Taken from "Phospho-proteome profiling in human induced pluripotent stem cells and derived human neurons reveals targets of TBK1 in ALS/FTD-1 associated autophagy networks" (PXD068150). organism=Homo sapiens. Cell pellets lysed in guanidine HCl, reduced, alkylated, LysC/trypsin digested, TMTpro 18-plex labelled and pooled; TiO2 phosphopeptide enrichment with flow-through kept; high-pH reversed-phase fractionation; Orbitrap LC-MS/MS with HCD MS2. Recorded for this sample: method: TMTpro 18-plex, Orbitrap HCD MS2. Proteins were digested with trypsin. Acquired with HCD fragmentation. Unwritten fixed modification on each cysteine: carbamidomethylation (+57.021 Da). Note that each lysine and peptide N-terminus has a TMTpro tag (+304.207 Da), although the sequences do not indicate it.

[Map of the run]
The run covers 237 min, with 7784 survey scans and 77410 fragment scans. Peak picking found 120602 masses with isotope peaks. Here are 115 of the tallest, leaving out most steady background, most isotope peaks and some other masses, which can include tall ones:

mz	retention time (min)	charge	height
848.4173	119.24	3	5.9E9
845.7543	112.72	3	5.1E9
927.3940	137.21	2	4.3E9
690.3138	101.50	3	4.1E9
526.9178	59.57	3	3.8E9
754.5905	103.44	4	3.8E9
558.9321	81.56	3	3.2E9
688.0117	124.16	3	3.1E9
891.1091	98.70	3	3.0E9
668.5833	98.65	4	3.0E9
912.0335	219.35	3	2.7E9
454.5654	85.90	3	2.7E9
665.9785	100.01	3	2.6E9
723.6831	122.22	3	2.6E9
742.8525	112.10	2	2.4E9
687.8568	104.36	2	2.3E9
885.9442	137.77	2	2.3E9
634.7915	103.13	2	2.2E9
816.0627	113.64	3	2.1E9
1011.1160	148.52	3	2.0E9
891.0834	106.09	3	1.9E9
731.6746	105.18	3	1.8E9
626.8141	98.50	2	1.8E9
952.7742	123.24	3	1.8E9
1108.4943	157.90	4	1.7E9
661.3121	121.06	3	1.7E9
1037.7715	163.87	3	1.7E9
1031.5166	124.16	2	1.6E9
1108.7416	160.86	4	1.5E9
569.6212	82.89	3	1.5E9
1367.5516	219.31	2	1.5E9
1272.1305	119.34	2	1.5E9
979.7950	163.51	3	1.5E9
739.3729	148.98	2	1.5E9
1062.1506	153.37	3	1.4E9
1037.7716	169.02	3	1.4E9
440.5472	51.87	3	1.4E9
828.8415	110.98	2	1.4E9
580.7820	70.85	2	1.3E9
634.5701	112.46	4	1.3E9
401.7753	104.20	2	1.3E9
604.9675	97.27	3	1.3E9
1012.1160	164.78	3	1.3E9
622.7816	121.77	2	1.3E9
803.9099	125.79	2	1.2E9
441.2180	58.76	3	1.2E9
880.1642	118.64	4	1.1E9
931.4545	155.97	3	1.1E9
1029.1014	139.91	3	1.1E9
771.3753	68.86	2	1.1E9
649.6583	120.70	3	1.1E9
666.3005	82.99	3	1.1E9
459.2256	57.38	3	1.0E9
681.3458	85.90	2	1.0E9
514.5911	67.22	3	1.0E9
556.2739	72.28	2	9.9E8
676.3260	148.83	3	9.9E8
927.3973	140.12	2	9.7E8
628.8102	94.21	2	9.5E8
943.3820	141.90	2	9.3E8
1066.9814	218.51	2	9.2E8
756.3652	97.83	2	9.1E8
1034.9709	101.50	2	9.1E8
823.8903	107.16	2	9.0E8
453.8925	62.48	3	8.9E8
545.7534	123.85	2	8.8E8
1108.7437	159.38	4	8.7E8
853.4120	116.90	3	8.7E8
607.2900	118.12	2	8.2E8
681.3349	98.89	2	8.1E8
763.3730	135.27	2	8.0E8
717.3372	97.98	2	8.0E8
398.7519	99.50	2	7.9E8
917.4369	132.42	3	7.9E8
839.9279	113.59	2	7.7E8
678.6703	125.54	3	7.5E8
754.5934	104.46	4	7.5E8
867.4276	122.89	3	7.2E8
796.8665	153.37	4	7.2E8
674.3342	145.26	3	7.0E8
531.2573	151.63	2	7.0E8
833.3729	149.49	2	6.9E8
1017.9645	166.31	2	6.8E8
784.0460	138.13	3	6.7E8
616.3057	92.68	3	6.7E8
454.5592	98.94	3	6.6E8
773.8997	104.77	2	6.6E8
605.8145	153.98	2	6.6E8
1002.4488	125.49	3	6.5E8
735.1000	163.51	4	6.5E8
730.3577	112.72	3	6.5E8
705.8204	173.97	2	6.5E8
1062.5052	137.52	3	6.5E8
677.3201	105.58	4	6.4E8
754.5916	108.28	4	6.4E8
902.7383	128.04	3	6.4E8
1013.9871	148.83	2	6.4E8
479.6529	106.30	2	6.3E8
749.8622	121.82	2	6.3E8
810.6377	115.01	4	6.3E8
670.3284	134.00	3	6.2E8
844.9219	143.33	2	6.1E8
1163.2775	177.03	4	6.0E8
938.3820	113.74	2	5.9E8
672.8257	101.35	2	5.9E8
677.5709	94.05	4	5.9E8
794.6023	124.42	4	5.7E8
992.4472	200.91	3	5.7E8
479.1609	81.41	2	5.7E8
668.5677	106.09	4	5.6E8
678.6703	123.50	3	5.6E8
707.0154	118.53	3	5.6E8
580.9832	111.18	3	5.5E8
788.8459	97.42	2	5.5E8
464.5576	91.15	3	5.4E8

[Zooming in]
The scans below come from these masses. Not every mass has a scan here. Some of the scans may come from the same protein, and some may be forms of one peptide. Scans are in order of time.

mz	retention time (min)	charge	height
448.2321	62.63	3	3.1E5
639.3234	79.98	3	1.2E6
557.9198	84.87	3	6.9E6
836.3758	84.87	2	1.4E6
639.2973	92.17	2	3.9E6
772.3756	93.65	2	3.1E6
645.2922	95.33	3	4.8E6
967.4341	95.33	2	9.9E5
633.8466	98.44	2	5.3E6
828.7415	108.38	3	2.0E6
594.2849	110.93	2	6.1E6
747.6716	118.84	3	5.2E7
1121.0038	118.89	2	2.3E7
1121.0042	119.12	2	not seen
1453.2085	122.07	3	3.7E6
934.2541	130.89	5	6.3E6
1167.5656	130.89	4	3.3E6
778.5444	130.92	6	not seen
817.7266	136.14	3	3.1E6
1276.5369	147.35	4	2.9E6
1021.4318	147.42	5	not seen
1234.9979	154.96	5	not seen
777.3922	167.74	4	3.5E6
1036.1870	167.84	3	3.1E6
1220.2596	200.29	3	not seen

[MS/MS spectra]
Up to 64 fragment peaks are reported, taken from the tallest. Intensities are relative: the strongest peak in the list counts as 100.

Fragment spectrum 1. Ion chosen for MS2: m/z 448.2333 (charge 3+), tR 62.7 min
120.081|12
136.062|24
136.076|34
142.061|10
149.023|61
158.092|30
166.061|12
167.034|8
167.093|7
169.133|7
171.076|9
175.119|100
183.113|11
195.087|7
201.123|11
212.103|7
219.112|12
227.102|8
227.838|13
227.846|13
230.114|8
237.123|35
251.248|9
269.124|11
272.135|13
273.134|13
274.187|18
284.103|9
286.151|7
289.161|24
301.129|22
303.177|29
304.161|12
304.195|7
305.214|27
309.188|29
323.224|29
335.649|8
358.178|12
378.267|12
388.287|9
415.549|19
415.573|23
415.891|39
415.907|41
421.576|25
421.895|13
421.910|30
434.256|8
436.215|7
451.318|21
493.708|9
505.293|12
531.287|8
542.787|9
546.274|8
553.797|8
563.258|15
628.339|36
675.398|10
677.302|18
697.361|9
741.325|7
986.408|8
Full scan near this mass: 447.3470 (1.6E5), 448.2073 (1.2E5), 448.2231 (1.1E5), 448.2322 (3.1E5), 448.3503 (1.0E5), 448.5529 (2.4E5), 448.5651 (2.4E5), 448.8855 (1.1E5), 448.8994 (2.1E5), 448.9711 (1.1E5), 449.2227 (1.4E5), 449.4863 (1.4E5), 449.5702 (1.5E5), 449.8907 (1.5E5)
First choice: SRS[Phospho]PVEQR - good, 85% / S[Phospho]RSPVEQR - speculative, 15%
The site of the modification is ambiguous.
Labelled peaks, assuming the first: 158.092 (y1-17), 175.119 (y1), 286.151 (y2-17), 303.177 (y2), 305.214 (tag ion), 309.188 (b3-98^2), 358.178 (b3^2), 415.573 (precursor-98^3), 531.287 (y4), 628.339 (y5), 697.361 (y6-98)

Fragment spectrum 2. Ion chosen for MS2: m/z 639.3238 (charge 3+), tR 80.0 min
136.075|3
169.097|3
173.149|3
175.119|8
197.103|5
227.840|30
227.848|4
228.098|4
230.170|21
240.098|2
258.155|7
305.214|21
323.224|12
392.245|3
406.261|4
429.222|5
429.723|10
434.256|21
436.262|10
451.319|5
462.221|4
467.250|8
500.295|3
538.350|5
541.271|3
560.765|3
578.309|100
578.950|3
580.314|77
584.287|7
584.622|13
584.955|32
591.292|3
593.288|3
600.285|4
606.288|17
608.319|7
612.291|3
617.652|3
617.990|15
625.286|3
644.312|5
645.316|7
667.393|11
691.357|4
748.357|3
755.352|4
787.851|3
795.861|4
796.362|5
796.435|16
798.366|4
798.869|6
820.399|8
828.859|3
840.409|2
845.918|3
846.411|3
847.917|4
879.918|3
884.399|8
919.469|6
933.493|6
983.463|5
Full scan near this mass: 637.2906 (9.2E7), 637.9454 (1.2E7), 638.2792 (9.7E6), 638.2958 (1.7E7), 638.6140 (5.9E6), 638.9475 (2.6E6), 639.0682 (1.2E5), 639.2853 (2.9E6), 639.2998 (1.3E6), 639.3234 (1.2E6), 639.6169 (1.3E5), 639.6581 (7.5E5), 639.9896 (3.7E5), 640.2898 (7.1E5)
First choice: SSEM[Oxidation]EVHEESK - good, 90%
Labelled peaks: 305.214 (tag ion), 392.245 (b1), 451.319 (y1), 467.250 (y5^2), 538.350 (y2), 560.765 (b7^2), 608.319 (b3), 617.990 (precursor-64^3), 625.286 (b8^2), 667.393 (y3), 691.357 (b4-64), 755.352 (b4), 796.435 (y4), 820.399 (b5-64), 884.399 (b5), 919.469 (b6-64), 933.493 (y5), 983.463 (b6)

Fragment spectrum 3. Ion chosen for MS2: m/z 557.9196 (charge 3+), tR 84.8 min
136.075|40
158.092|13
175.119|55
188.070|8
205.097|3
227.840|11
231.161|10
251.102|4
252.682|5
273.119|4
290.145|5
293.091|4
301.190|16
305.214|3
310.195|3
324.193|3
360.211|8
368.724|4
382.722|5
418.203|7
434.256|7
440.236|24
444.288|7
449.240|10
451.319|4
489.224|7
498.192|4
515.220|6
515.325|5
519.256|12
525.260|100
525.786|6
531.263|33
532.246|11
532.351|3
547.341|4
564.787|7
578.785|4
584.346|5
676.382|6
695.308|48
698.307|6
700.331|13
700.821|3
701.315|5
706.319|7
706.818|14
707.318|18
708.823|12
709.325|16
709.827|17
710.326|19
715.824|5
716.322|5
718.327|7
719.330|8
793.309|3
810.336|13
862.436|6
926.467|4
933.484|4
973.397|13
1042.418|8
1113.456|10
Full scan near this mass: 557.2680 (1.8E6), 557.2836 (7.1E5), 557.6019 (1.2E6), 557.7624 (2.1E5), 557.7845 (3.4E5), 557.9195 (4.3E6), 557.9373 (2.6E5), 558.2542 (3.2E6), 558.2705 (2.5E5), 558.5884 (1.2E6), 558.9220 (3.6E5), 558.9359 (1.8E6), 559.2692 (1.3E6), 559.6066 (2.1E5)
First choice: RAS[Phospho]YDYNQDR - firm, 99%
Labelled peaks: 136.075 (Imm-Y), 158.092 (y1-17), 175.119 (y1), 231.161 (b1^2), 273.119 (y2-17), 290.145 (y2), 301.190 (b3-98^2), 305.214 (tag ion), 382.722 (b4-98^2), 418.203 (y3), 440.236 (b5-98^2), 489.224 (b5^2), 515.220 (y4-17), 515.325 (b2-17), 525.260 (precursor-98^3), 532.246 (y4), 532.351 (b2), 578.785 (b7-98^2), 695.308 (y5), 700.331 (b9-98^2), 793.309 (y6-17), 810.336 (y6), 973.397 (y7), 1042.418 (y8-98), 1113.456 (y9-98)

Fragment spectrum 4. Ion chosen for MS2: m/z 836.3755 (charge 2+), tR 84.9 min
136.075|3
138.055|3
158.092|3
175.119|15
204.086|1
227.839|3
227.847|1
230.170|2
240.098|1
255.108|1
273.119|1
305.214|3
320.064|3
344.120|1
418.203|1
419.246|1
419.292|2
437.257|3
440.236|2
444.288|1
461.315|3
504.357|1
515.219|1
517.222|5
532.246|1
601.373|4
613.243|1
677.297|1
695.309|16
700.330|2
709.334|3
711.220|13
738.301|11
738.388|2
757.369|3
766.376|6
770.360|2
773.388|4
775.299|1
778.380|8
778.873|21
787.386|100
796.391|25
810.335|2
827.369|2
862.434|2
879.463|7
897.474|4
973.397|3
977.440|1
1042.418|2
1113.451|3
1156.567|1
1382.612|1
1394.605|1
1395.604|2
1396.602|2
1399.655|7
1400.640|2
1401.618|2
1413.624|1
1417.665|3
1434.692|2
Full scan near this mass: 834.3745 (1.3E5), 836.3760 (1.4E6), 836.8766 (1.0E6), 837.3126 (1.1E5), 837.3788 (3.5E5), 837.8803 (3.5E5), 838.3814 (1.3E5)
Same neutral mass as scan 3, in a different charge state and at about the same time. Shared peaks include that scan's y1, y3, y4, y5, y6 and y7.
First choice: RAS[Phospho]YDYNQDR - firm, 99%
Labelled peaks: 136.075 (Imm-Y), 158.092 (y1-17), 175.119 (y1), 273.119 (y2-17), 305.214 (tag ion), 418.203 (y3), 440.236 (b5-98^2), 461.315 (b1), 504.357 (a2), 515.219 (y4-17), 532.246 (y4), 601.373 (b3-98), 677.297 (y5-18), 695.309 (y5), 700.330 (b9-98^2), 787.386 (precursor-98^2), 810.335 (y6), 827.369 (precursor-18^2), 879.463 (b5-98), 973.397 (y7), 977.440 (b5), 1042.418 (y8-98), 1113.451 (y9-98), 1156.567 (b7-98), 1382.612 (b8), 1399.655 (b9-98)

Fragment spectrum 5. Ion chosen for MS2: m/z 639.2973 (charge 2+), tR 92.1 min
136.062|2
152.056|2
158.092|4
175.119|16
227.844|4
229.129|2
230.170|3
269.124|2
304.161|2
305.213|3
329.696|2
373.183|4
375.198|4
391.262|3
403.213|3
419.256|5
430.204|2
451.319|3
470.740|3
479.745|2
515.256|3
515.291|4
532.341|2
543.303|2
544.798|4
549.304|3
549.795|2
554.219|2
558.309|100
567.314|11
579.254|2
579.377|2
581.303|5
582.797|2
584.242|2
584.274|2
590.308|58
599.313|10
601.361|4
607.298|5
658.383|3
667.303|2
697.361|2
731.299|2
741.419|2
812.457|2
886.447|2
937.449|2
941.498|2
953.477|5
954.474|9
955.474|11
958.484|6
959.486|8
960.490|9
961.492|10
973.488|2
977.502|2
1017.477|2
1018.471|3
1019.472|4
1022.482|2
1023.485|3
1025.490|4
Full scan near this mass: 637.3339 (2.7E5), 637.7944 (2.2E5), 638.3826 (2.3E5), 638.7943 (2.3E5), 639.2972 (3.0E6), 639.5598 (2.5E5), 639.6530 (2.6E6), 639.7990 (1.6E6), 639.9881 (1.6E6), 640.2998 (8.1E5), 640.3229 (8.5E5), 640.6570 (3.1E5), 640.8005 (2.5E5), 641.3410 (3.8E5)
First choice: NLS[Phospho]GM[Oxidation]AER - firm, 99%
Labelled peaks: 158.092 (y1-17), 175.119 (y1), 304.161 (y2), 305.213 (tag ion), 375.198 (y3), 391.262 (a1), 419.256 (b1), 515.256 (y5-64), 532.341 (b2), 579.254 (y5), 590.308 (precursor-98^2), 601.361 (b3-98), 607.298 (precursor-64^2), 658.383 (b4-98)

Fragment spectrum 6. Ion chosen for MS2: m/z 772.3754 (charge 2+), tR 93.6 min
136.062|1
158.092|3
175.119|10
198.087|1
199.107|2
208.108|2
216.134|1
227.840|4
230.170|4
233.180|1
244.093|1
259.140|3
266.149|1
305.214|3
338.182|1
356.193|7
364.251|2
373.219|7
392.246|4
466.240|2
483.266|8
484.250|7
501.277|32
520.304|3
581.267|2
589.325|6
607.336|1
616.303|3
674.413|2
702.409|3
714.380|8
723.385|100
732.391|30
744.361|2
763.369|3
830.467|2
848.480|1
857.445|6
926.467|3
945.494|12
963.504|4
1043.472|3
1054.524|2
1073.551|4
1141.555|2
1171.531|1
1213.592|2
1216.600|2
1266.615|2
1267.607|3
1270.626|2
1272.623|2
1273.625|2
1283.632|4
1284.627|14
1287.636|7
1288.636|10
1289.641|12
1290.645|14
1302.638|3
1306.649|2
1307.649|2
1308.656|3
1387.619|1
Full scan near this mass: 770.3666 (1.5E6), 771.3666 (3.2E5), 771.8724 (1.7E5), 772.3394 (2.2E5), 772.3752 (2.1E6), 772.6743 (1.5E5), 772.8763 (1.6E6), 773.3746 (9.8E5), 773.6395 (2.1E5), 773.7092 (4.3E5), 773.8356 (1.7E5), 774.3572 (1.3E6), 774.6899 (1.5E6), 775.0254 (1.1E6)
First choice: SQS[Phospho]LQDQPTR - firm, 99%
Labelled peaks: 158.092 (y1-17), 175.119 (y1), 199.107 (internal PT), 244.093 (internal QD), 259.140 (y2-17), 305.214 (tag ion), 356.193 (y3-17), 364.251 (a1), 373.219 (y3), 392.246 (b1), 483.266 (y4-18), 484.250 (y4-17), 501.277 (y4), 520.304 (b2), 589.325 (b3-98), 616.303 (y5), 702.409 (b4-98), 723.385 (precursor-98^2), 744.361 (y6), 763.369 (precursor-18^2), 830.467 (b5-98), 857.445 (y7), 926.467 (y8-98), 945.494 (b6-98), 1043.472 (b6), 1054.524 (y9-98), 1073.551 (b7-98), 1171.531 (b7)

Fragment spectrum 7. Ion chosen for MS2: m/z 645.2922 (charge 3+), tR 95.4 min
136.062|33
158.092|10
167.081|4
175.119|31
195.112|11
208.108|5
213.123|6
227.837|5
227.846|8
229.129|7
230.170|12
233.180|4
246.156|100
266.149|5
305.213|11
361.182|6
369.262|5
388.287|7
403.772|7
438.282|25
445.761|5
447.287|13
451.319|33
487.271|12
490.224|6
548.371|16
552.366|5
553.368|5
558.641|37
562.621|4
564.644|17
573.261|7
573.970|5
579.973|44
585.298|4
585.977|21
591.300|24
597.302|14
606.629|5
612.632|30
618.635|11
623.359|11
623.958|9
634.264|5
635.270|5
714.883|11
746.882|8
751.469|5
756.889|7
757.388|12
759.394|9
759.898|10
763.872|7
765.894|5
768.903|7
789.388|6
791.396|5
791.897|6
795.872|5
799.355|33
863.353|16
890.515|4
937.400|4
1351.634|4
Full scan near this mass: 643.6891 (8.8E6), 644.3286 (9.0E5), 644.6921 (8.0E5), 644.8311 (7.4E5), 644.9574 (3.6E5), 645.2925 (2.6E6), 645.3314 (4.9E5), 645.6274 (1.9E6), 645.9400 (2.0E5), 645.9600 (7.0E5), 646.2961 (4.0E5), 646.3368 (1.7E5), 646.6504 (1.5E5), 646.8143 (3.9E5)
First choice: KS[Phospho]S[Phospho]PEM[Oxidation]EDAR - firm, 99%
Labelled peaks: 158.092 (y1-17), 175.119 (y1), 229.129 (y2-17), 246.156 (y2), 305.213 (tag ion), 361.182 (y3), 369.262 (b1^2), 403.772 (b2-98^2), 487.271 (b3-98^2), 490.224 (y4), 573.261 (y5-64), 612.632 (precursor-98^3), 623.958 (precursor-64^3), 795.872 (b8-98^2), 799.355 (y7-64), 863.353 (y7)

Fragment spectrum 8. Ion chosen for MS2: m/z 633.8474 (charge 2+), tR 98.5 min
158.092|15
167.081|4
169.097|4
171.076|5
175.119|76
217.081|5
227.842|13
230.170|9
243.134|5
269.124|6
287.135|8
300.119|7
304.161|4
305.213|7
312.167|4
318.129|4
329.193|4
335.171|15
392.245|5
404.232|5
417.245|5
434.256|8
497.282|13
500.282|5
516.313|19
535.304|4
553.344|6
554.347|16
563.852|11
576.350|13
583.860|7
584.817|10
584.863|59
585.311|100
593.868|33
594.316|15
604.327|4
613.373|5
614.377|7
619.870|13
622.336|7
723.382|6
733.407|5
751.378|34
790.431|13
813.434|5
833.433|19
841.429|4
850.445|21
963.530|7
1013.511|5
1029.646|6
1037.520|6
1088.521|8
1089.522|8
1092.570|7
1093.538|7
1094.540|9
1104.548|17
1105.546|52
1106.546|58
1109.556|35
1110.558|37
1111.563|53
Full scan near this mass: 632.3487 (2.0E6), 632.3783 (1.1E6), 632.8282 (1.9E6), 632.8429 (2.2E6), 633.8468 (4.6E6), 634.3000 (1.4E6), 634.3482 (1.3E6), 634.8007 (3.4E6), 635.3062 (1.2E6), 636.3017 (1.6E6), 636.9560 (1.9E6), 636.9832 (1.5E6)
First choice: ETSEVLER - firm, 99%
Labelled peaks: 158.092 (y1-17), 175.119 (y1), 287.135 (y2-17), 300.119 (internal TSE-18), 304.161 (y2), 305.213 (tag ion), 318.129 (internal TSE), 417.245 (y3), 434.256 (b1), 516.313 (y4), 535.304 (b2), 604.327 (b3-18), 622.336 (b3), 723.382 (a4), 751.378 (b4), 833.433 (y7), 850.445 (b5), 963.530 (b6), 1092.570 (b7)

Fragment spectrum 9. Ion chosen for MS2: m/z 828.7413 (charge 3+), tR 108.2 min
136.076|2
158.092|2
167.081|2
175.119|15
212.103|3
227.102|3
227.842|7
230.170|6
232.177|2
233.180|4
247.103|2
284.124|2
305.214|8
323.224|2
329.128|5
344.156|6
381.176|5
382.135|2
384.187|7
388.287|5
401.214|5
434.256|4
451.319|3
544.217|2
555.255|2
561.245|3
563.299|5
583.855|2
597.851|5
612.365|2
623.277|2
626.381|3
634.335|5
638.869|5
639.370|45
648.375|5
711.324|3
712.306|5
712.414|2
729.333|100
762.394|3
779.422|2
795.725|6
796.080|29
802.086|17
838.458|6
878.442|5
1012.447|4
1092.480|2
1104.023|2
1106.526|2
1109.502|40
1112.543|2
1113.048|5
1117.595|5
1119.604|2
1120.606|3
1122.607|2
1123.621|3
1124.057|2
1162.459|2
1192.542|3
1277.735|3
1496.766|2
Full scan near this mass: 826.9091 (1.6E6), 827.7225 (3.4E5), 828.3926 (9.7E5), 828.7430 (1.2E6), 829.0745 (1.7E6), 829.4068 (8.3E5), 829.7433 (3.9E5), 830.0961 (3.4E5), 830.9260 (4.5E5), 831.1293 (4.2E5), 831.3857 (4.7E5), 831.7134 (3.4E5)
First choice: EEAQKT[Phospho]PPADPACPER - firm, 99%
Labelled peaks: 158.092 (y1-17), 175.119 (y1), 227.102 (internal PE), 284.124 (internal PAD), 305.214 (tag ion), 329.128 (internal PAC), 381.176 (internal PPAD), 384.187 (y3-17), 401.214 (y3), 434.256 (b1), 544.217 (y4-17), 555.255 (y10^2), 561.245 (y4), 563.299 (b2), 597.851 (b5^2), 634.335 (b3), 639.370 (b6-98^2), 711.324 (y6-18), 712.306 (y6-17), 729.333 (y6), 762.394 (b4), 796.080 (precursor-98^3), 878.442 (b10^2), 1012.447 (y9), 1092.480 (y10-17), 1109.502 (y10), 1192.542 (y11-98), 1277.735 (b6-98)

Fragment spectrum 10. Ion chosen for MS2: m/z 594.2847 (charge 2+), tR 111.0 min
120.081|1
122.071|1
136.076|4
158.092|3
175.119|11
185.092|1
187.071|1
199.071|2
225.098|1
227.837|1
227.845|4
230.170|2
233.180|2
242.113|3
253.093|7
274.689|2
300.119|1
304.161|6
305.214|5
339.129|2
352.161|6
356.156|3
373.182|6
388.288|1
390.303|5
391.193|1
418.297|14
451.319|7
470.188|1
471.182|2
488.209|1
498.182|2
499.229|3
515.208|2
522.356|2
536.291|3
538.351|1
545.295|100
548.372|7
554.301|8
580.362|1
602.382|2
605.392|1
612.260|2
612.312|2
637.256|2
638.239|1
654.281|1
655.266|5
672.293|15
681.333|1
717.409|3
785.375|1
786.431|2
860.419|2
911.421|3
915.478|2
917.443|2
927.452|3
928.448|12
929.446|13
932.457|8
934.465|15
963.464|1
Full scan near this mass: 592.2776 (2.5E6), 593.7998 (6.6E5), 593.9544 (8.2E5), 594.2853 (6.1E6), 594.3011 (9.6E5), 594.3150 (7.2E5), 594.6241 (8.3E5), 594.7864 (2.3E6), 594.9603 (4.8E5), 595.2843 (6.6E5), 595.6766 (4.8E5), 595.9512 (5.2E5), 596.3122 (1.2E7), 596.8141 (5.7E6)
First choice: LPSDS[Phospho]ER - firm, 99%
Labelled peaks: 158.092 (y1-17), 175.119 (y1), 185.092 (internal PS), 300.119 (internal PSD), 304.161 (y2), 305.214 (tag ion), 373.182 (y3-98), 390.303 (a1), 418.297 (b1), 488.209 (y4-98), 545.295 (precursor-98^2), 602.382 (b3), 672.293 (y6-98), 717.409 (b4), 786.431 (b5-98), 915.478 (b6-98)

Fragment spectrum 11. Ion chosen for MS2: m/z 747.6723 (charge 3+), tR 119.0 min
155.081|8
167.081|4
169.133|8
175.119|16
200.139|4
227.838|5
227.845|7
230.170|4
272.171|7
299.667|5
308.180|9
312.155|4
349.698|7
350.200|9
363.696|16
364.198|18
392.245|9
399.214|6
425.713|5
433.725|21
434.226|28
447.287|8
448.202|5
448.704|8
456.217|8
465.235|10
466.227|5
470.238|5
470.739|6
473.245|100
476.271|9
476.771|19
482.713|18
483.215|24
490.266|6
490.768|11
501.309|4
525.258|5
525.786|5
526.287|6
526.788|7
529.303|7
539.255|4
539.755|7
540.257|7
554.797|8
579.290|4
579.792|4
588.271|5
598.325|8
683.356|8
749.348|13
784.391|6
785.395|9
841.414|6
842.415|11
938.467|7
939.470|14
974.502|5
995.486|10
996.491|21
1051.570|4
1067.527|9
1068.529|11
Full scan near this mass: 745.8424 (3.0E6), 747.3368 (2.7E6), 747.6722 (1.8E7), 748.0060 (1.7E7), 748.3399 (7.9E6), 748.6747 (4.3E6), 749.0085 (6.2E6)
First choice: SHS[Phospho]QAS[Phospho]LAGPGPVDPSNR - firm, 99%
Labelled peaks: 175.119 (y1), 299.667 (b3-98^2), 312.155 (internal PVD), 363.696 (b4-98^2), 392.245 (b1), 399.214 (b5-98^2), 448.202 (b5^2), 456.217 (y4-17), 466.227 (internal PGPVD), 473.245 (y4), 482.713 (b6-98^2), 501.309 (a2), 525.258 (y11-17^2), 529.303 (b2), 539.255 (b7-98^2), 588.271 (y5), 598.325 (b3-98), 784.391 (y7), 841.414 (y8), 938.467 (y9), 995.486 (y10)

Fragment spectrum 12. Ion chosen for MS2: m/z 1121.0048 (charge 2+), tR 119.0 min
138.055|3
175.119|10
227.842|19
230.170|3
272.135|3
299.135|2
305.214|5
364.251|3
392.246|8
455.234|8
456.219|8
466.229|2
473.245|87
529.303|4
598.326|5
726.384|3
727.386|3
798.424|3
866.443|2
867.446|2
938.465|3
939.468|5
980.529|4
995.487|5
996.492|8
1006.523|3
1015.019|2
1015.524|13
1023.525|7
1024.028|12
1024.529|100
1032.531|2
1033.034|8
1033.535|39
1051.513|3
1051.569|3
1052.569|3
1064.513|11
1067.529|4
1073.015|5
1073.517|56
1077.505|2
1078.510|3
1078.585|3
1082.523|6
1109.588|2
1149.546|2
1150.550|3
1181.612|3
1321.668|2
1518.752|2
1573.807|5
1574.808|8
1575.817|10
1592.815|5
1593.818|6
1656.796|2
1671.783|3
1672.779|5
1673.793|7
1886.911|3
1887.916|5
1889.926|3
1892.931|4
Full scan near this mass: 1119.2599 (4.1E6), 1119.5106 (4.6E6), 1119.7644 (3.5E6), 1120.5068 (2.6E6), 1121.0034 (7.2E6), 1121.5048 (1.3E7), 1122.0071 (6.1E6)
The same neutral mass as scan 11, in a different charge state and at about the same time. The peaks in common include scan 11's b1, b2, y1, y4, y9 and y10.
First choice: SHS[Phospho]QAS[Phospho]LAGPGPVDPSNR - firm, 99%
Labelled peaks: 175.119 (y1), 272.135 (y2-17), 299.135 (internal PSN), 305.214 (tag ion), 364.251 (a1), 392.246 (b1), 455.234 (y4-18), 456.219 (y4-17), 466.229 (internal PGPVD), 473.245 (y4), 529.303 (b2), 598.326 (b3-98), 726.384 (b4-98), 938.465 (y9), 995.487 (y10), 1077.505 (b7-98), 1078.510 (b7-98+i)

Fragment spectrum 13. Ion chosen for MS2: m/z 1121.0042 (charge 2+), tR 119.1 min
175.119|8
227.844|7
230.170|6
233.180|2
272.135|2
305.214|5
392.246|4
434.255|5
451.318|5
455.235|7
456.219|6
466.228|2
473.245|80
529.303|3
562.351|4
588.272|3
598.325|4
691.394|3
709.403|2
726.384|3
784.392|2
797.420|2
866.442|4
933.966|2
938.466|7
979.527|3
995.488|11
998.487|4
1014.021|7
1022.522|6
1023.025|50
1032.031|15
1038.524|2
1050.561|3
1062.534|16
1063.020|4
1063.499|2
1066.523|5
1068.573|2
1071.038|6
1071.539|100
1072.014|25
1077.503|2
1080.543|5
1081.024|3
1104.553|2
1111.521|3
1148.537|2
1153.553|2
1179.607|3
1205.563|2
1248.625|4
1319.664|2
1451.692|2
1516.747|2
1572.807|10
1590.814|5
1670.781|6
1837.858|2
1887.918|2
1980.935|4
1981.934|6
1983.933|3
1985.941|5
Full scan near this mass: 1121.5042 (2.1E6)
Same precursor as scan 12 and at about the same time. Recurring here: that scan's b1, b2, y1, y4, y9 and y10.
First choice: SHS[Phospho]QAS[Phospho]LAGPGPVDPSNR - firm, 99%
Labelled peaks: 175.119 (y1), 272.135 (y2-17), 305.214 (tag ion), 392.246 (b1), 455.235 (y4-18), 456.219 (y4-17), 466.228 (internal PGPVD), 473.245 (y4), 529.303 (b2), 588.272 (y5), 598.325 (b3-98), 726.384 (b4-98), 784.392 (y7), 797.420 (b5-98), 938.466 (y9), 995.488 (y10), 1066.523 (y11), 1072.014 (precursor-98^2), 1077.503 (b7-98), 1148.537 (b8-98), 1179.607 (y12), 1205.563 (b9-98), 1248.625 (y13-98), 1319.664 (y14-98), 1670.781 (b14-98)

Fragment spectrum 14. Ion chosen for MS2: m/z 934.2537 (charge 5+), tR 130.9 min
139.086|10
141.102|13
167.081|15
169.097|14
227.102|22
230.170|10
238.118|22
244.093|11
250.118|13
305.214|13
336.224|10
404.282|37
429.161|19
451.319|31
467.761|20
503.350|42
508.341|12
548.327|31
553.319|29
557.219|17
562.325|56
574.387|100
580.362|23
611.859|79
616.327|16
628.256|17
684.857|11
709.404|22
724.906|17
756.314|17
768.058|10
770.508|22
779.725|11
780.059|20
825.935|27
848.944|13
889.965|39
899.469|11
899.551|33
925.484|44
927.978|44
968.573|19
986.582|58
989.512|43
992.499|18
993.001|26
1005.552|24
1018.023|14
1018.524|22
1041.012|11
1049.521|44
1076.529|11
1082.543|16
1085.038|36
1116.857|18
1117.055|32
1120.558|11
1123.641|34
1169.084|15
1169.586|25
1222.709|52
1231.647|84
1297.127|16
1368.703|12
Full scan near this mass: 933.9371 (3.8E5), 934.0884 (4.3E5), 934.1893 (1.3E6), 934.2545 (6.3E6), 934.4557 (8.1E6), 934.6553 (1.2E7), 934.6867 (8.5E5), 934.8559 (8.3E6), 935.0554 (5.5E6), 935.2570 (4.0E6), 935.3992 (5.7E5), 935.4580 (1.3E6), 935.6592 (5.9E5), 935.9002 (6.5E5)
First choice: VVAPVESHVPES[Phospho]N[Deamidated]QAQGESPAANEGTTVQHPEAPQEEK - tentative, 40% / VVAPVESHVPESNQAQGES[Phospho]PAANEGTTVQHPEAPQEEK at M+1 - speculative, 20% / VVAPVESHVPES[Phospho]NQAQ[Deamidated]GESPAANEGTTVQHPEAPQEEK - speculative, 10% / VVAPVESHVPES[Phospho]NQ[Deamidated]AQGESPAANEGTTVQHPEAPQEEK - speculative, 10%
Labelled peaks, assuming the first: 141.102 (internal AP-28), 169.097 (internal AP), 227.102 (internal PE), 244.093 (internal N[Deamidated]Q), 305.214 (tag ion), 404.282 (b1), 451.319 (y1), 467.761 (y5^2), 503.350 (b2), 553.319 (b8-18^2), 562.325 (b8^2), 574.387 (b3), 580.362 (y2), 611.859 (b9^2), 616.327 (y8^2), 684.857 (y9^2), 709.404 (y3), 724.906 (b11^2), 770.508 (b5), 779.725 (y19^3), 780.059 (y19^3+i), 848.944 (y12^2), 899.469 (y13^2), 899.551 (b6), 927.978 (y14^2), 968.573 (b7-18), 986.582 (b7), 992.499 (y15^2), 993.001 (y15^2+i), 1005.552 (y6), 1041.012 (y16-17^2), 1049.521 (y16^2), 1076.529 (y17-17^2), 1085.038 (y17^2), 1117.055 (b19-98^2), 1120.558 (y18^2), 1123.641 (b8), 1169.084 (y19^2), 1169.586 (y19^2+i), 1222.709 (b9), 1231.647 (y8), 1297.127 (y22-17^2), 1368.703 (y9)

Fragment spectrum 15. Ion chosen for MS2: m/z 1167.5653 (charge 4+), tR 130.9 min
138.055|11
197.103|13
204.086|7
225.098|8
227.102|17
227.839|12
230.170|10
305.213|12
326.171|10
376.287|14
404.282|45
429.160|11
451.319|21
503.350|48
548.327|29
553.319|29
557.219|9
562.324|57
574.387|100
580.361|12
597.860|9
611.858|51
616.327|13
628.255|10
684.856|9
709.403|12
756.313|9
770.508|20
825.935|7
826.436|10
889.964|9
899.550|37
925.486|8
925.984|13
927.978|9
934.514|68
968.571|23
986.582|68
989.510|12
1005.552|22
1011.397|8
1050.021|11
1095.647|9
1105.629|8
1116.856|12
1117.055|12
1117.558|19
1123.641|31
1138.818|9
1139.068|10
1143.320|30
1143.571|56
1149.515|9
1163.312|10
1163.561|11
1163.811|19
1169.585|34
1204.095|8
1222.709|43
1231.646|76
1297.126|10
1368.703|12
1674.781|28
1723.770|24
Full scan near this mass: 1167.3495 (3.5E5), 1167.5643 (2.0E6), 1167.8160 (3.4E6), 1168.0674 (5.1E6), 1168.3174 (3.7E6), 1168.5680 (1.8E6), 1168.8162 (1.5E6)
First choice: VVAPVESHVPESN[Deamidated]QAQGES[Phospho]PAANEGTTVQHPEAPQEEK - good, 85%
Labelled peaks: 197.103 (internal SH-28), 225.098 (internal SH), 227.102 (internal PE), 305.213 (tag ion), 326.171 (internal PVE), 376.287 (a1), 404.282 (b1), 429.160 (internal PESN[Deamidated]), 451.319 (y1), 503.350 (b2), 553.319 (b8-18^2), 557.219 (internal PESN[Deamidated]Q), 562.324 (b8^2), 574.387 (b3), 580.361 (y2), 611.858 (b9^2), 616.327 (y8^2), 628.255 (internal PESN[Deamidated]QA), 684.856 (y9^2), 709.403 (y3), 770.508 (b5), 825.935 (b13^2), 826.436 (b13^2+i), 889.964 (b14^2), 899.550 (b6), 925.486 (b15^2), 925.984 (b15^2+i), 927.978 (y14^2), 934.514 (y5), 968.571 (b7-18), 986.582 (b7), 989.510 (b16^2), 1005.552 (y6), 1095.647 (a8), 1105.629 (b8-18), 1117.055 (b19-98^2), 1117.558 (y7-17), 1123.641 (b8), 1163.312 (precursor-17^4), 1163.561 (precursor-17^4+i), 1163.811 (precursor-17^4+2i), 1222.709 (b9), 1231.646 (y8), 1368.703 (y9)

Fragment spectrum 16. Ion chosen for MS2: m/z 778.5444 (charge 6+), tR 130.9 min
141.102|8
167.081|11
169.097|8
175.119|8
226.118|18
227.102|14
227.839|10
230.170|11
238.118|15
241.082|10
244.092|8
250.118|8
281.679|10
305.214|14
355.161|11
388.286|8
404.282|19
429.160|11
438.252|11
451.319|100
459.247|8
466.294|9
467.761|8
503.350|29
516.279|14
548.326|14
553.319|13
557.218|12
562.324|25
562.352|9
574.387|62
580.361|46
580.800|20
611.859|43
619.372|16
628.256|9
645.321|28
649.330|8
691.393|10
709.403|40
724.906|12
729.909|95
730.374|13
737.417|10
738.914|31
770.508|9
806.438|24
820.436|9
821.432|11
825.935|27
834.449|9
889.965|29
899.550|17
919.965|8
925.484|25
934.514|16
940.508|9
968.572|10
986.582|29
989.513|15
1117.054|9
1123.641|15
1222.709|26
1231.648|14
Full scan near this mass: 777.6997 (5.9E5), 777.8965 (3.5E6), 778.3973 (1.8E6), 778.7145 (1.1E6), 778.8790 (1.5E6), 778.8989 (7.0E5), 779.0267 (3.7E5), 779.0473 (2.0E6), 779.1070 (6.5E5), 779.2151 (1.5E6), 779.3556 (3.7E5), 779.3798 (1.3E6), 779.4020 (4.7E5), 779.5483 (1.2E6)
Compared with scan 15, this peptide measures about 1.01 Da lighter. Recurring here: that scan's b8^2, b9, b9^2, y1, y2, y3, y5 and y8.
First choice: VVAPVESHVPESNQAQGES[Phospho]PAANEGTTVQHPEAPQEEK - fair, 65% / VVAPVESHVPES[Phospho]NQAQGESPAANEGTTVQHPEAPQEEK - speculative, 10% / VVAPVESHVPESNQAQGESPAANEGTT[Phospho]VQHPEAPQEEK - speculative, 5% / VVAPVESHVPESNQAQGESPAANEGT[Phospho]TVQHPEAPQEEK - speculative, 5%
The site of the modification is ambiguous.
Labelled peaks, assuming the first: 141.102 (internal AP-28), 169.097 (internal AP), 226.118 (internal PQ), 227.102 (internal PE), 244.092 (internal NE), 281.679 (y2-18^2), 305.214 (tag ion), 355.161 (internal PQE), 404.282 (b1), 451.319 (y1), 459.247 (y5-17^2), 467.761 (y5^2), 503.350 (b2), 553.319 (b8-18^2), 562.324 (b8^2), 562.352 (y2-18), 574.387 (b3), 580.361 (y2), 611.859 (b9^2), 649.330 (internal PVESHV), 691.393 (y3-18), 709.403 (y3), 724.906 (b11^2), 770.508 (b5), 820.436 (y4-17), 899.550 (b6), 934.514 (y5), 968.572 (b7-18), 986.582 (b7), 1123.641 (b8), 1222.709 (b9), 1231.648 (y8)

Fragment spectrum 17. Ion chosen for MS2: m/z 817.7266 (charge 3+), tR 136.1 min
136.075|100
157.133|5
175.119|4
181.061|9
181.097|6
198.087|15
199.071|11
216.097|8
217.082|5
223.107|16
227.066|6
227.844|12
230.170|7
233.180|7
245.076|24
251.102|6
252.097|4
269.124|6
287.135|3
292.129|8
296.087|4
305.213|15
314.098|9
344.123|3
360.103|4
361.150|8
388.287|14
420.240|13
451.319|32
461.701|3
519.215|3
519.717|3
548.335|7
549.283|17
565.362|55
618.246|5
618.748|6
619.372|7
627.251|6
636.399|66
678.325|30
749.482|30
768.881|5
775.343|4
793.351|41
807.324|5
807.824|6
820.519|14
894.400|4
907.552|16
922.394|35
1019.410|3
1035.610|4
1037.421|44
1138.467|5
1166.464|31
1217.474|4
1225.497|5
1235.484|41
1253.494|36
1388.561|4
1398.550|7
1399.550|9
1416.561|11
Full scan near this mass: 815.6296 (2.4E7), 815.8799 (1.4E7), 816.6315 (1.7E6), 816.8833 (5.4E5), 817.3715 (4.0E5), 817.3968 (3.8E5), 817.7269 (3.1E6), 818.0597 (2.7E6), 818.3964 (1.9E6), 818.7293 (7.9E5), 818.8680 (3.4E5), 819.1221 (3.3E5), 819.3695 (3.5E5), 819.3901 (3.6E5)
First choice: DEEDEDESYQSALANK - firm, 99%
Labelled peaks: 136.075 (Imm-Y), 198.087 (internal QS-18), 199.071 (internal ES-18), 216.097 (internal QS), 217.082 (internal ES), 223.107 (internal SY-28), 227.066 (internal ED-18), 245.076 (internal ED), 251.102 (internal SY), 269.124 (internal QSA-18), 287.135 (internal QSA), 292.129 (internal YQ), 305.213 (tag ion), 360.103 (internal DED), 420.240 (b1), 451.319 (y1), 548.335 (y2-17), 549.283 (b2), 565.362 (y2), 619.372 (y3-17), 636.399 (y3), 678.325 (b3), 749.482 (y4), 775.343 (b4-18), 793.351 (b4), 820.519 (y5), 894.400 (a5), 907.552 (y6), 922.394 (b5), 1019.410 (b6-18), 1035.610 (y7), 1037.421 (b6), 1138.467 (a7), 1166.464 (b7), 1225.497 (a8), 1235.484 (b8-18), 1253.494 (b8), 1388.561 (a9), 1398.550 (b9-18), 1399.550 (b9-18+i), 1416.561 (b9)

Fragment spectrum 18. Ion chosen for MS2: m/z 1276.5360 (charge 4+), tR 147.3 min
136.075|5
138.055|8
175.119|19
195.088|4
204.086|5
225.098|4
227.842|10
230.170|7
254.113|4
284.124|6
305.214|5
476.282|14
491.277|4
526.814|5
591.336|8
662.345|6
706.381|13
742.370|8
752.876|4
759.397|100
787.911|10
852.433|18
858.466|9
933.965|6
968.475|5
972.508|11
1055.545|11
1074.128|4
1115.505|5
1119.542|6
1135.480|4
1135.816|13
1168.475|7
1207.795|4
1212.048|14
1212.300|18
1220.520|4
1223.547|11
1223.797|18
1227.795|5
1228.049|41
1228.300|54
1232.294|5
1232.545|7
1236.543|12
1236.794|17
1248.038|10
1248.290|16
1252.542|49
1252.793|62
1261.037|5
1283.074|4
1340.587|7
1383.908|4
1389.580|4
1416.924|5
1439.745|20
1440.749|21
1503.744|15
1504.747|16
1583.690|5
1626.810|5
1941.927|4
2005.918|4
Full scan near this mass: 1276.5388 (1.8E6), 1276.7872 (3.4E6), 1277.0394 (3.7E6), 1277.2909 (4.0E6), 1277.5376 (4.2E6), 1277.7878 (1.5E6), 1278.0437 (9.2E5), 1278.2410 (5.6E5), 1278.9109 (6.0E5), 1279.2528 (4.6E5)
First choice: GEKEETEYEYS[Phospho]GSEEEDDS[Phospho]HGEEGEPSSIM[Oxidation]NVPGESTLR - tentative, 40% / GEKEETEYEYS[Phospho]GS[Phospho]EEEDDSHGEEGEPSSIM[Oxidation]NVPGESTLR - speculative, 20% / GEKEETEYEYSGS[Phospho]EEEDDS[Phospho]HGEEGEPSSIM[Oxidation]NVPGESTLR - speculative, 15%
The site of the modification is ambiguous.
Labelled peaks, assuming the first: 136.075 (Imm-Y), 175.119 (y1), 284.124 (internal GEP), 305.214 (tag ion), 476.282 (y4), 491.277 (b2), 526.814 (b4^2), 591.336 (b5^2), 662.345 (y6), 706.381 (b7^2), 742.370 (y7-17), 759.397 (y7), 787.911 (b8^2), 852.433 (b9^2), 858.466 (y8), 933.965 (b10^2), 968.475 (b11-98^2), 972.508 (y9), 1055.545 (y10-64), 1119.542 (y10), 1439.745 (y14-64), 1440.749 (y14-64+i), 1503.744 (y14), 1504.747 (y14+i)

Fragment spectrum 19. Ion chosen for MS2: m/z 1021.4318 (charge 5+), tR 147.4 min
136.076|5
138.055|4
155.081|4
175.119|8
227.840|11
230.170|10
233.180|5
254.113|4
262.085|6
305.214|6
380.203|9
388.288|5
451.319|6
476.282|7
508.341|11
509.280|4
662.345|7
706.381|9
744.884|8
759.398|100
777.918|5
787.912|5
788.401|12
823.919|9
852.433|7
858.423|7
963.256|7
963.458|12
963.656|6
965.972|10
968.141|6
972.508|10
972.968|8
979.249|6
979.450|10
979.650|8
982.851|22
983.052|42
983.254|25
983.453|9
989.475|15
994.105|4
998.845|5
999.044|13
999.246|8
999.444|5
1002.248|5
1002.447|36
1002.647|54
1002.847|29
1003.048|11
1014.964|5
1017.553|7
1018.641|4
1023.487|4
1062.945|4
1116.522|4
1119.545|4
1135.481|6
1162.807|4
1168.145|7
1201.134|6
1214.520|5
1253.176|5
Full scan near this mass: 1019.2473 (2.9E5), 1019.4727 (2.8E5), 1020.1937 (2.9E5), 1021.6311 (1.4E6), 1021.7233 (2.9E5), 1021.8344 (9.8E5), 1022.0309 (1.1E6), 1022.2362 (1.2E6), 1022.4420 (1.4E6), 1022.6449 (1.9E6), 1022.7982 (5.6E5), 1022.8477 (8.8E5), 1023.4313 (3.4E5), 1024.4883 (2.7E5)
First choice: GEKEETEYEYSGSEEEDDSHGEEGEPS[Phospho]S[Phospho]IM[Oxidation]NVPGESTLR - speculative, 10% / GEKEETEYEYSGSEEEDDS[Phospho]HGEEGEPSS[Phospho]IM[Oxidation]NVPGESTLR - speculative, 10% / GEKEETEYEYSGS[Phospho]EEEDDSHGEEGEPSS[Phospho]IM[Oxidation]NVPGESTLR - speculative, 10% / GEKEETEYEYSGSEEEDDS[Phospho]HGEEGEPS[Phospho]SIM[Oxidation]NVPGESTLR - speculative, 10%
The site of the modification is ambiguous.
Labelled peaks, assuming the first: 136.076 (Imm-Y), 175.119 (y1), 305.214 (tag ion), 380.203 (y7^2), 476.282 (y4), 662.345 (y6), 706.381 (b7^2), 759.398 (y7), 787.912 (b8^2), 852.433 (b9^2), 972.508 (y9), 999.444 (b21^3), 1119.545 (y10)

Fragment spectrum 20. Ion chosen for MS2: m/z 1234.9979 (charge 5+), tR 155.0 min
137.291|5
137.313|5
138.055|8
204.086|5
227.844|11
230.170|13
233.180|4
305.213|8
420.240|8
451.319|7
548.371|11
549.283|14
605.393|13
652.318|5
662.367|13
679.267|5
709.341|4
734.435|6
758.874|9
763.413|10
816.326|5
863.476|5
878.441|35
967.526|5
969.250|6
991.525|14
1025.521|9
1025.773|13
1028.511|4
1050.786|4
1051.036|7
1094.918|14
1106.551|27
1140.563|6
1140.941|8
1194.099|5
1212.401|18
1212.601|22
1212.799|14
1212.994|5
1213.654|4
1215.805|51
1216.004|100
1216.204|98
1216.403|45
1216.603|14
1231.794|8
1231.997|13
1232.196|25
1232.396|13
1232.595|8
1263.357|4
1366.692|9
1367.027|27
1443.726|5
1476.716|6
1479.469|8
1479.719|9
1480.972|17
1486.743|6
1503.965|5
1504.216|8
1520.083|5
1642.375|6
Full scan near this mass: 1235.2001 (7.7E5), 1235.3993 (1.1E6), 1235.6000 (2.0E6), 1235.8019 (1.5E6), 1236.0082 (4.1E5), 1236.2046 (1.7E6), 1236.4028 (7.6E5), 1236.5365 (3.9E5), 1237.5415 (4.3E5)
First choice: no peptide assigned

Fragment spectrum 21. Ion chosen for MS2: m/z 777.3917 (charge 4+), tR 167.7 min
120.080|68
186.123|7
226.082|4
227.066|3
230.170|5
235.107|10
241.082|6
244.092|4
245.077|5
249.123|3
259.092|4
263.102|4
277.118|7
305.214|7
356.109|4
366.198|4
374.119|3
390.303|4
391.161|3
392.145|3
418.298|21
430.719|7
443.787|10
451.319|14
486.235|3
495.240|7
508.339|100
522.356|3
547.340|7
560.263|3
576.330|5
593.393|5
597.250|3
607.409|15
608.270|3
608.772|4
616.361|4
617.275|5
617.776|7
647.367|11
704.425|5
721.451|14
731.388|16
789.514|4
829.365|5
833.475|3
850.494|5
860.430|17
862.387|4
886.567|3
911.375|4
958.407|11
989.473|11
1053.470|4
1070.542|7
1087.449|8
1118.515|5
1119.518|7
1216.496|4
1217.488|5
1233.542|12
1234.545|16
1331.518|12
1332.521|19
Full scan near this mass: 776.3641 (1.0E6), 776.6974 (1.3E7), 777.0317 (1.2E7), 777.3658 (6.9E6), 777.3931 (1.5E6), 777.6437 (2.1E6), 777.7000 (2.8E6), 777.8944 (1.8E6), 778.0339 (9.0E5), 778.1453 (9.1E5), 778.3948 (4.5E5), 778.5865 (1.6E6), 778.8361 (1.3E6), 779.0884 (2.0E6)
First choice: AEAAPES[Phospho]QPPASEDLEVDPPVAAK - fair, 70% / AEAAPESQPPAS[Phospho]EDLEVDPPVAAK - speculative, 20%
The site of the modification is ambiguous.
Labelled peaks, assuming the first: 305.214 (tag ion), 443.787 (y6^2), 451.319 (y1), 522.356 (y2), 576.330 (b3), 593.393 (y3), 647.367 (b4), 789.514 (y5), 886.567 (y6), 1070.542 (b8-98)

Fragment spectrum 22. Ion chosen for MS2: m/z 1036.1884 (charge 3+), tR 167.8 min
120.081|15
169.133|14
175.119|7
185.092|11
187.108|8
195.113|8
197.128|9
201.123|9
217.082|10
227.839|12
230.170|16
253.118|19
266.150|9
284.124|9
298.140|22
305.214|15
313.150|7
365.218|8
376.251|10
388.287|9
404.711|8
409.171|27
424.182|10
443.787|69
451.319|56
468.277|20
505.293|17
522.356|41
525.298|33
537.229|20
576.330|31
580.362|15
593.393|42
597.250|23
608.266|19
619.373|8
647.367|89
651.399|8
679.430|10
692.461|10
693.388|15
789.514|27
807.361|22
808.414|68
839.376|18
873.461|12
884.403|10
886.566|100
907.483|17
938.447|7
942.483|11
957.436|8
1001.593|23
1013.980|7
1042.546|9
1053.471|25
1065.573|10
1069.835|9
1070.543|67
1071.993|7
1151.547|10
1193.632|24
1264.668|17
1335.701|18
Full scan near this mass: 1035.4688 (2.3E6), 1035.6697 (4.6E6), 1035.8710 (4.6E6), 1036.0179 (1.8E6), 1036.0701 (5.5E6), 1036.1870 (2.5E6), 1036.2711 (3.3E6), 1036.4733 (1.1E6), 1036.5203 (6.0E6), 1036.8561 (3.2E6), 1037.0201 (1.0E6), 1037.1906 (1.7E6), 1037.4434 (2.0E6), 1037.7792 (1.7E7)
First choice: AEAAPES[Phospho]QPPASEDLEVDPPVAAK - good, 95%
Labelled peaks: 169.133 (internal PV-28), 195.113 (internal PP), 197.128 (internal PV), 217.082 (internal SE), 266.150 (internal PPA), 298.140 (internal APE), 305.214 (tag ion), 365.218 (internal PPVA), 376.251 (b1), 443.787 (y6^2), 451.319 (y1), 505.293 (b2), 522.356 (y2), 576.330 (b3), 593.393 (y3), 597.250 (internal PPASED), 619.373 (a4), 647.367 (b4), 692.461 (y4), 789.514 (y5), 873.461 (b6), 886.566 (y6), 942.483 (b7-98), 1001.593 (y7), 1070.543 (b8-98)

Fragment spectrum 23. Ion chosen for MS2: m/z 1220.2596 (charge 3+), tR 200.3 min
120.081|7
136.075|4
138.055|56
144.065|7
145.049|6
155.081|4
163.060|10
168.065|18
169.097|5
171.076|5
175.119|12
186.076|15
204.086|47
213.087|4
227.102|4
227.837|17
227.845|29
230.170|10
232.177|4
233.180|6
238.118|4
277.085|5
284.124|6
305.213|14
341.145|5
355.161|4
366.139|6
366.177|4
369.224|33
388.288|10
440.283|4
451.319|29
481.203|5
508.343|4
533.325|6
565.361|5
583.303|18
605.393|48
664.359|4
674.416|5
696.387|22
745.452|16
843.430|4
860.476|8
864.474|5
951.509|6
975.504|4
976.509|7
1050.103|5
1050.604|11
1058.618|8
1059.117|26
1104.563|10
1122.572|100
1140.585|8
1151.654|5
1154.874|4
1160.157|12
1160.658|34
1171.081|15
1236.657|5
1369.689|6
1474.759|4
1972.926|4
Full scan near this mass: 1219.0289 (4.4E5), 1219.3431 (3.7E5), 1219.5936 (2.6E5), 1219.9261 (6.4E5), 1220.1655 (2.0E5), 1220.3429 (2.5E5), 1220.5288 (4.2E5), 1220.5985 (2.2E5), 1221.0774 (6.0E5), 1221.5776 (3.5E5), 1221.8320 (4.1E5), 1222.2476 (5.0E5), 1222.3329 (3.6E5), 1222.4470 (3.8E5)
First choice: YDLPASINFILN[Glycan:HexNAc2Hex7]K at M+2 - good, 90%
Labelled peaks: 120.081 (Imm-F), 136.075 (Imm-Y), 138.055 (oxonium HexNAc fragment), 144.065 (oxonium HexNAc fragment), 168.065 (oxonium HexNAc-2H2O), 186.076 (oxonium HexNAc-H2O), 204.086 (oxonium HexNAc), 305.213 (tag ion), 366.139 (oxonium HexHexNAc), 440.283 (a1), 451.319 (y1), 565.361 (y2), 583.303 (b2), 696.387 (b3), 864.474 (b5), 951.509 (b6), 1058.618 (Y0^2), 1059.117 (Y0^2+i), 1160.157 (Y1^2), 1160.658 (Y1^2+i)

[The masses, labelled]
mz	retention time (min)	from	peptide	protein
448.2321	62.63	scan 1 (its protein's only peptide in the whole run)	SRS[Phospho]PVEQR (site uncertain)	ADD2 (or a close relative) (rests on one peptide)
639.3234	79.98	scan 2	SSEM[Oxidation]EVHEESK	PHACTR4
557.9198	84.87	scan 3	RAS[Phospho]YDYNQDR	SPEN
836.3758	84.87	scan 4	RAS[Phospho]YDYNQDR	SPEN
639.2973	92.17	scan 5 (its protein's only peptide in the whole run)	NLS[Phospho]GM[Oxidation]AER	MKRN2 (rests on one peptide)
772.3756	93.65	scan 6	SQS[Phospho]LQDQPTR	MINK1 (or a close relative)
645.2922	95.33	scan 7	KS[Phospho]S[Phospho]PEM[Oxidation]EDAR	SPEN
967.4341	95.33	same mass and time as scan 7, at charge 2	KS[Phospho]S[Phospho]PEM[Oxidation]EDAR	SPEN
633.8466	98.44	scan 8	ETSEVLER	PHACTR4
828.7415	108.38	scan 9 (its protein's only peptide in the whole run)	EEAQKT[Phospho]PPADPACPER	LBHD1 (rests on one peptide)
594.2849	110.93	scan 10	LPSDS[Phospho]ER	SPEN
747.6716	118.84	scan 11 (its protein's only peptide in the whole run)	SHS[Phospho]QAS[Phospho]LAGPGPVDPSNR	CGN (rests on one peptide)
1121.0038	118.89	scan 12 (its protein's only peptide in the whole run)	SHS[Phospho]QAS[Phospho]LAGPGPVDPSNR	CGN (rests on one peptide)
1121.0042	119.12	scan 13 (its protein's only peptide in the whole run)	SHS[Phospho]QAS[Phospho]LAGPGPVDPSNR	CGN (rests on one peptide)
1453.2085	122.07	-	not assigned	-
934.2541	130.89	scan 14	VVAPVESHVPES[Phospho]N[Deamidated]QAQGESPAANEGTTVQHPEAPQEEK (modification uncertain)	SPEN
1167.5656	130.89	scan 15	VVAPVESHVPESN[Deamidated]QAQGES[Phospho]PAANEGTTVQHPEAPQEEK	SPEN
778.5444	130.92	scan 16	VVAPVESHVPESNQAQGES[Phospho]PAANEGTTVQHPEAPQEEK (site uncertain)	SPEN
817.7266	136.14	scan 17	DEEDEDESYQSALANK	PHACTR4
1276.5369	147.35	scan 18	GEKEETEYEYS[Phospho]GSEEEDDS[Phospho]HGEEGEPSSIM[Oxidation]NVPGESTLR (only a guess)	MINK1 (or a close relative), if the peptide is right
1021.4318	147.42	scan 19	GEKEETEYEYSGSEEEDDSHGEEGEPS[Phospho]S[Phospho]IM[Oxidation]NVPGESTLR (only a guess)	MINK1 (or a close relative), if the peptide is right
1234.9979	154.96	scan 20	not assigned	-
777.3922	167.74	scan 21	AEAAPES[Phospho]QPPASEDLEVDPPVAAK (site uncertain)	SPEN
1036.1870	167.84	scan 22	AEAAPES[Phospho]QPPASEDLEVDPPVAAK	SPEN
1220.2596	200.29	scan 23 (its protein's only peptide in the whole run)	YDLPASINFILN[Glycan:HexNAc2Hex7]K at M+2	LIPA (rests on one peptide)

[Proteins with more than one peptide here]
- Scans 2, 8 and 17: 3 peptides of Phosphatase and actin regulator 4 (PHACTR4, Q8IZ21). These scans cover residues 60-67, 526-541 and 684-694 of its 702 residues.
- Scans 3, 4, 7, 10, 14, 15, 16, 21 and 22: 5 peptides of Msx2-interacting protein (SPEN, Q96T58). These scans cover residues 621-630, 747-753, 1004-1013, 1791-1814 and 2348-2385 of its 3664 residues.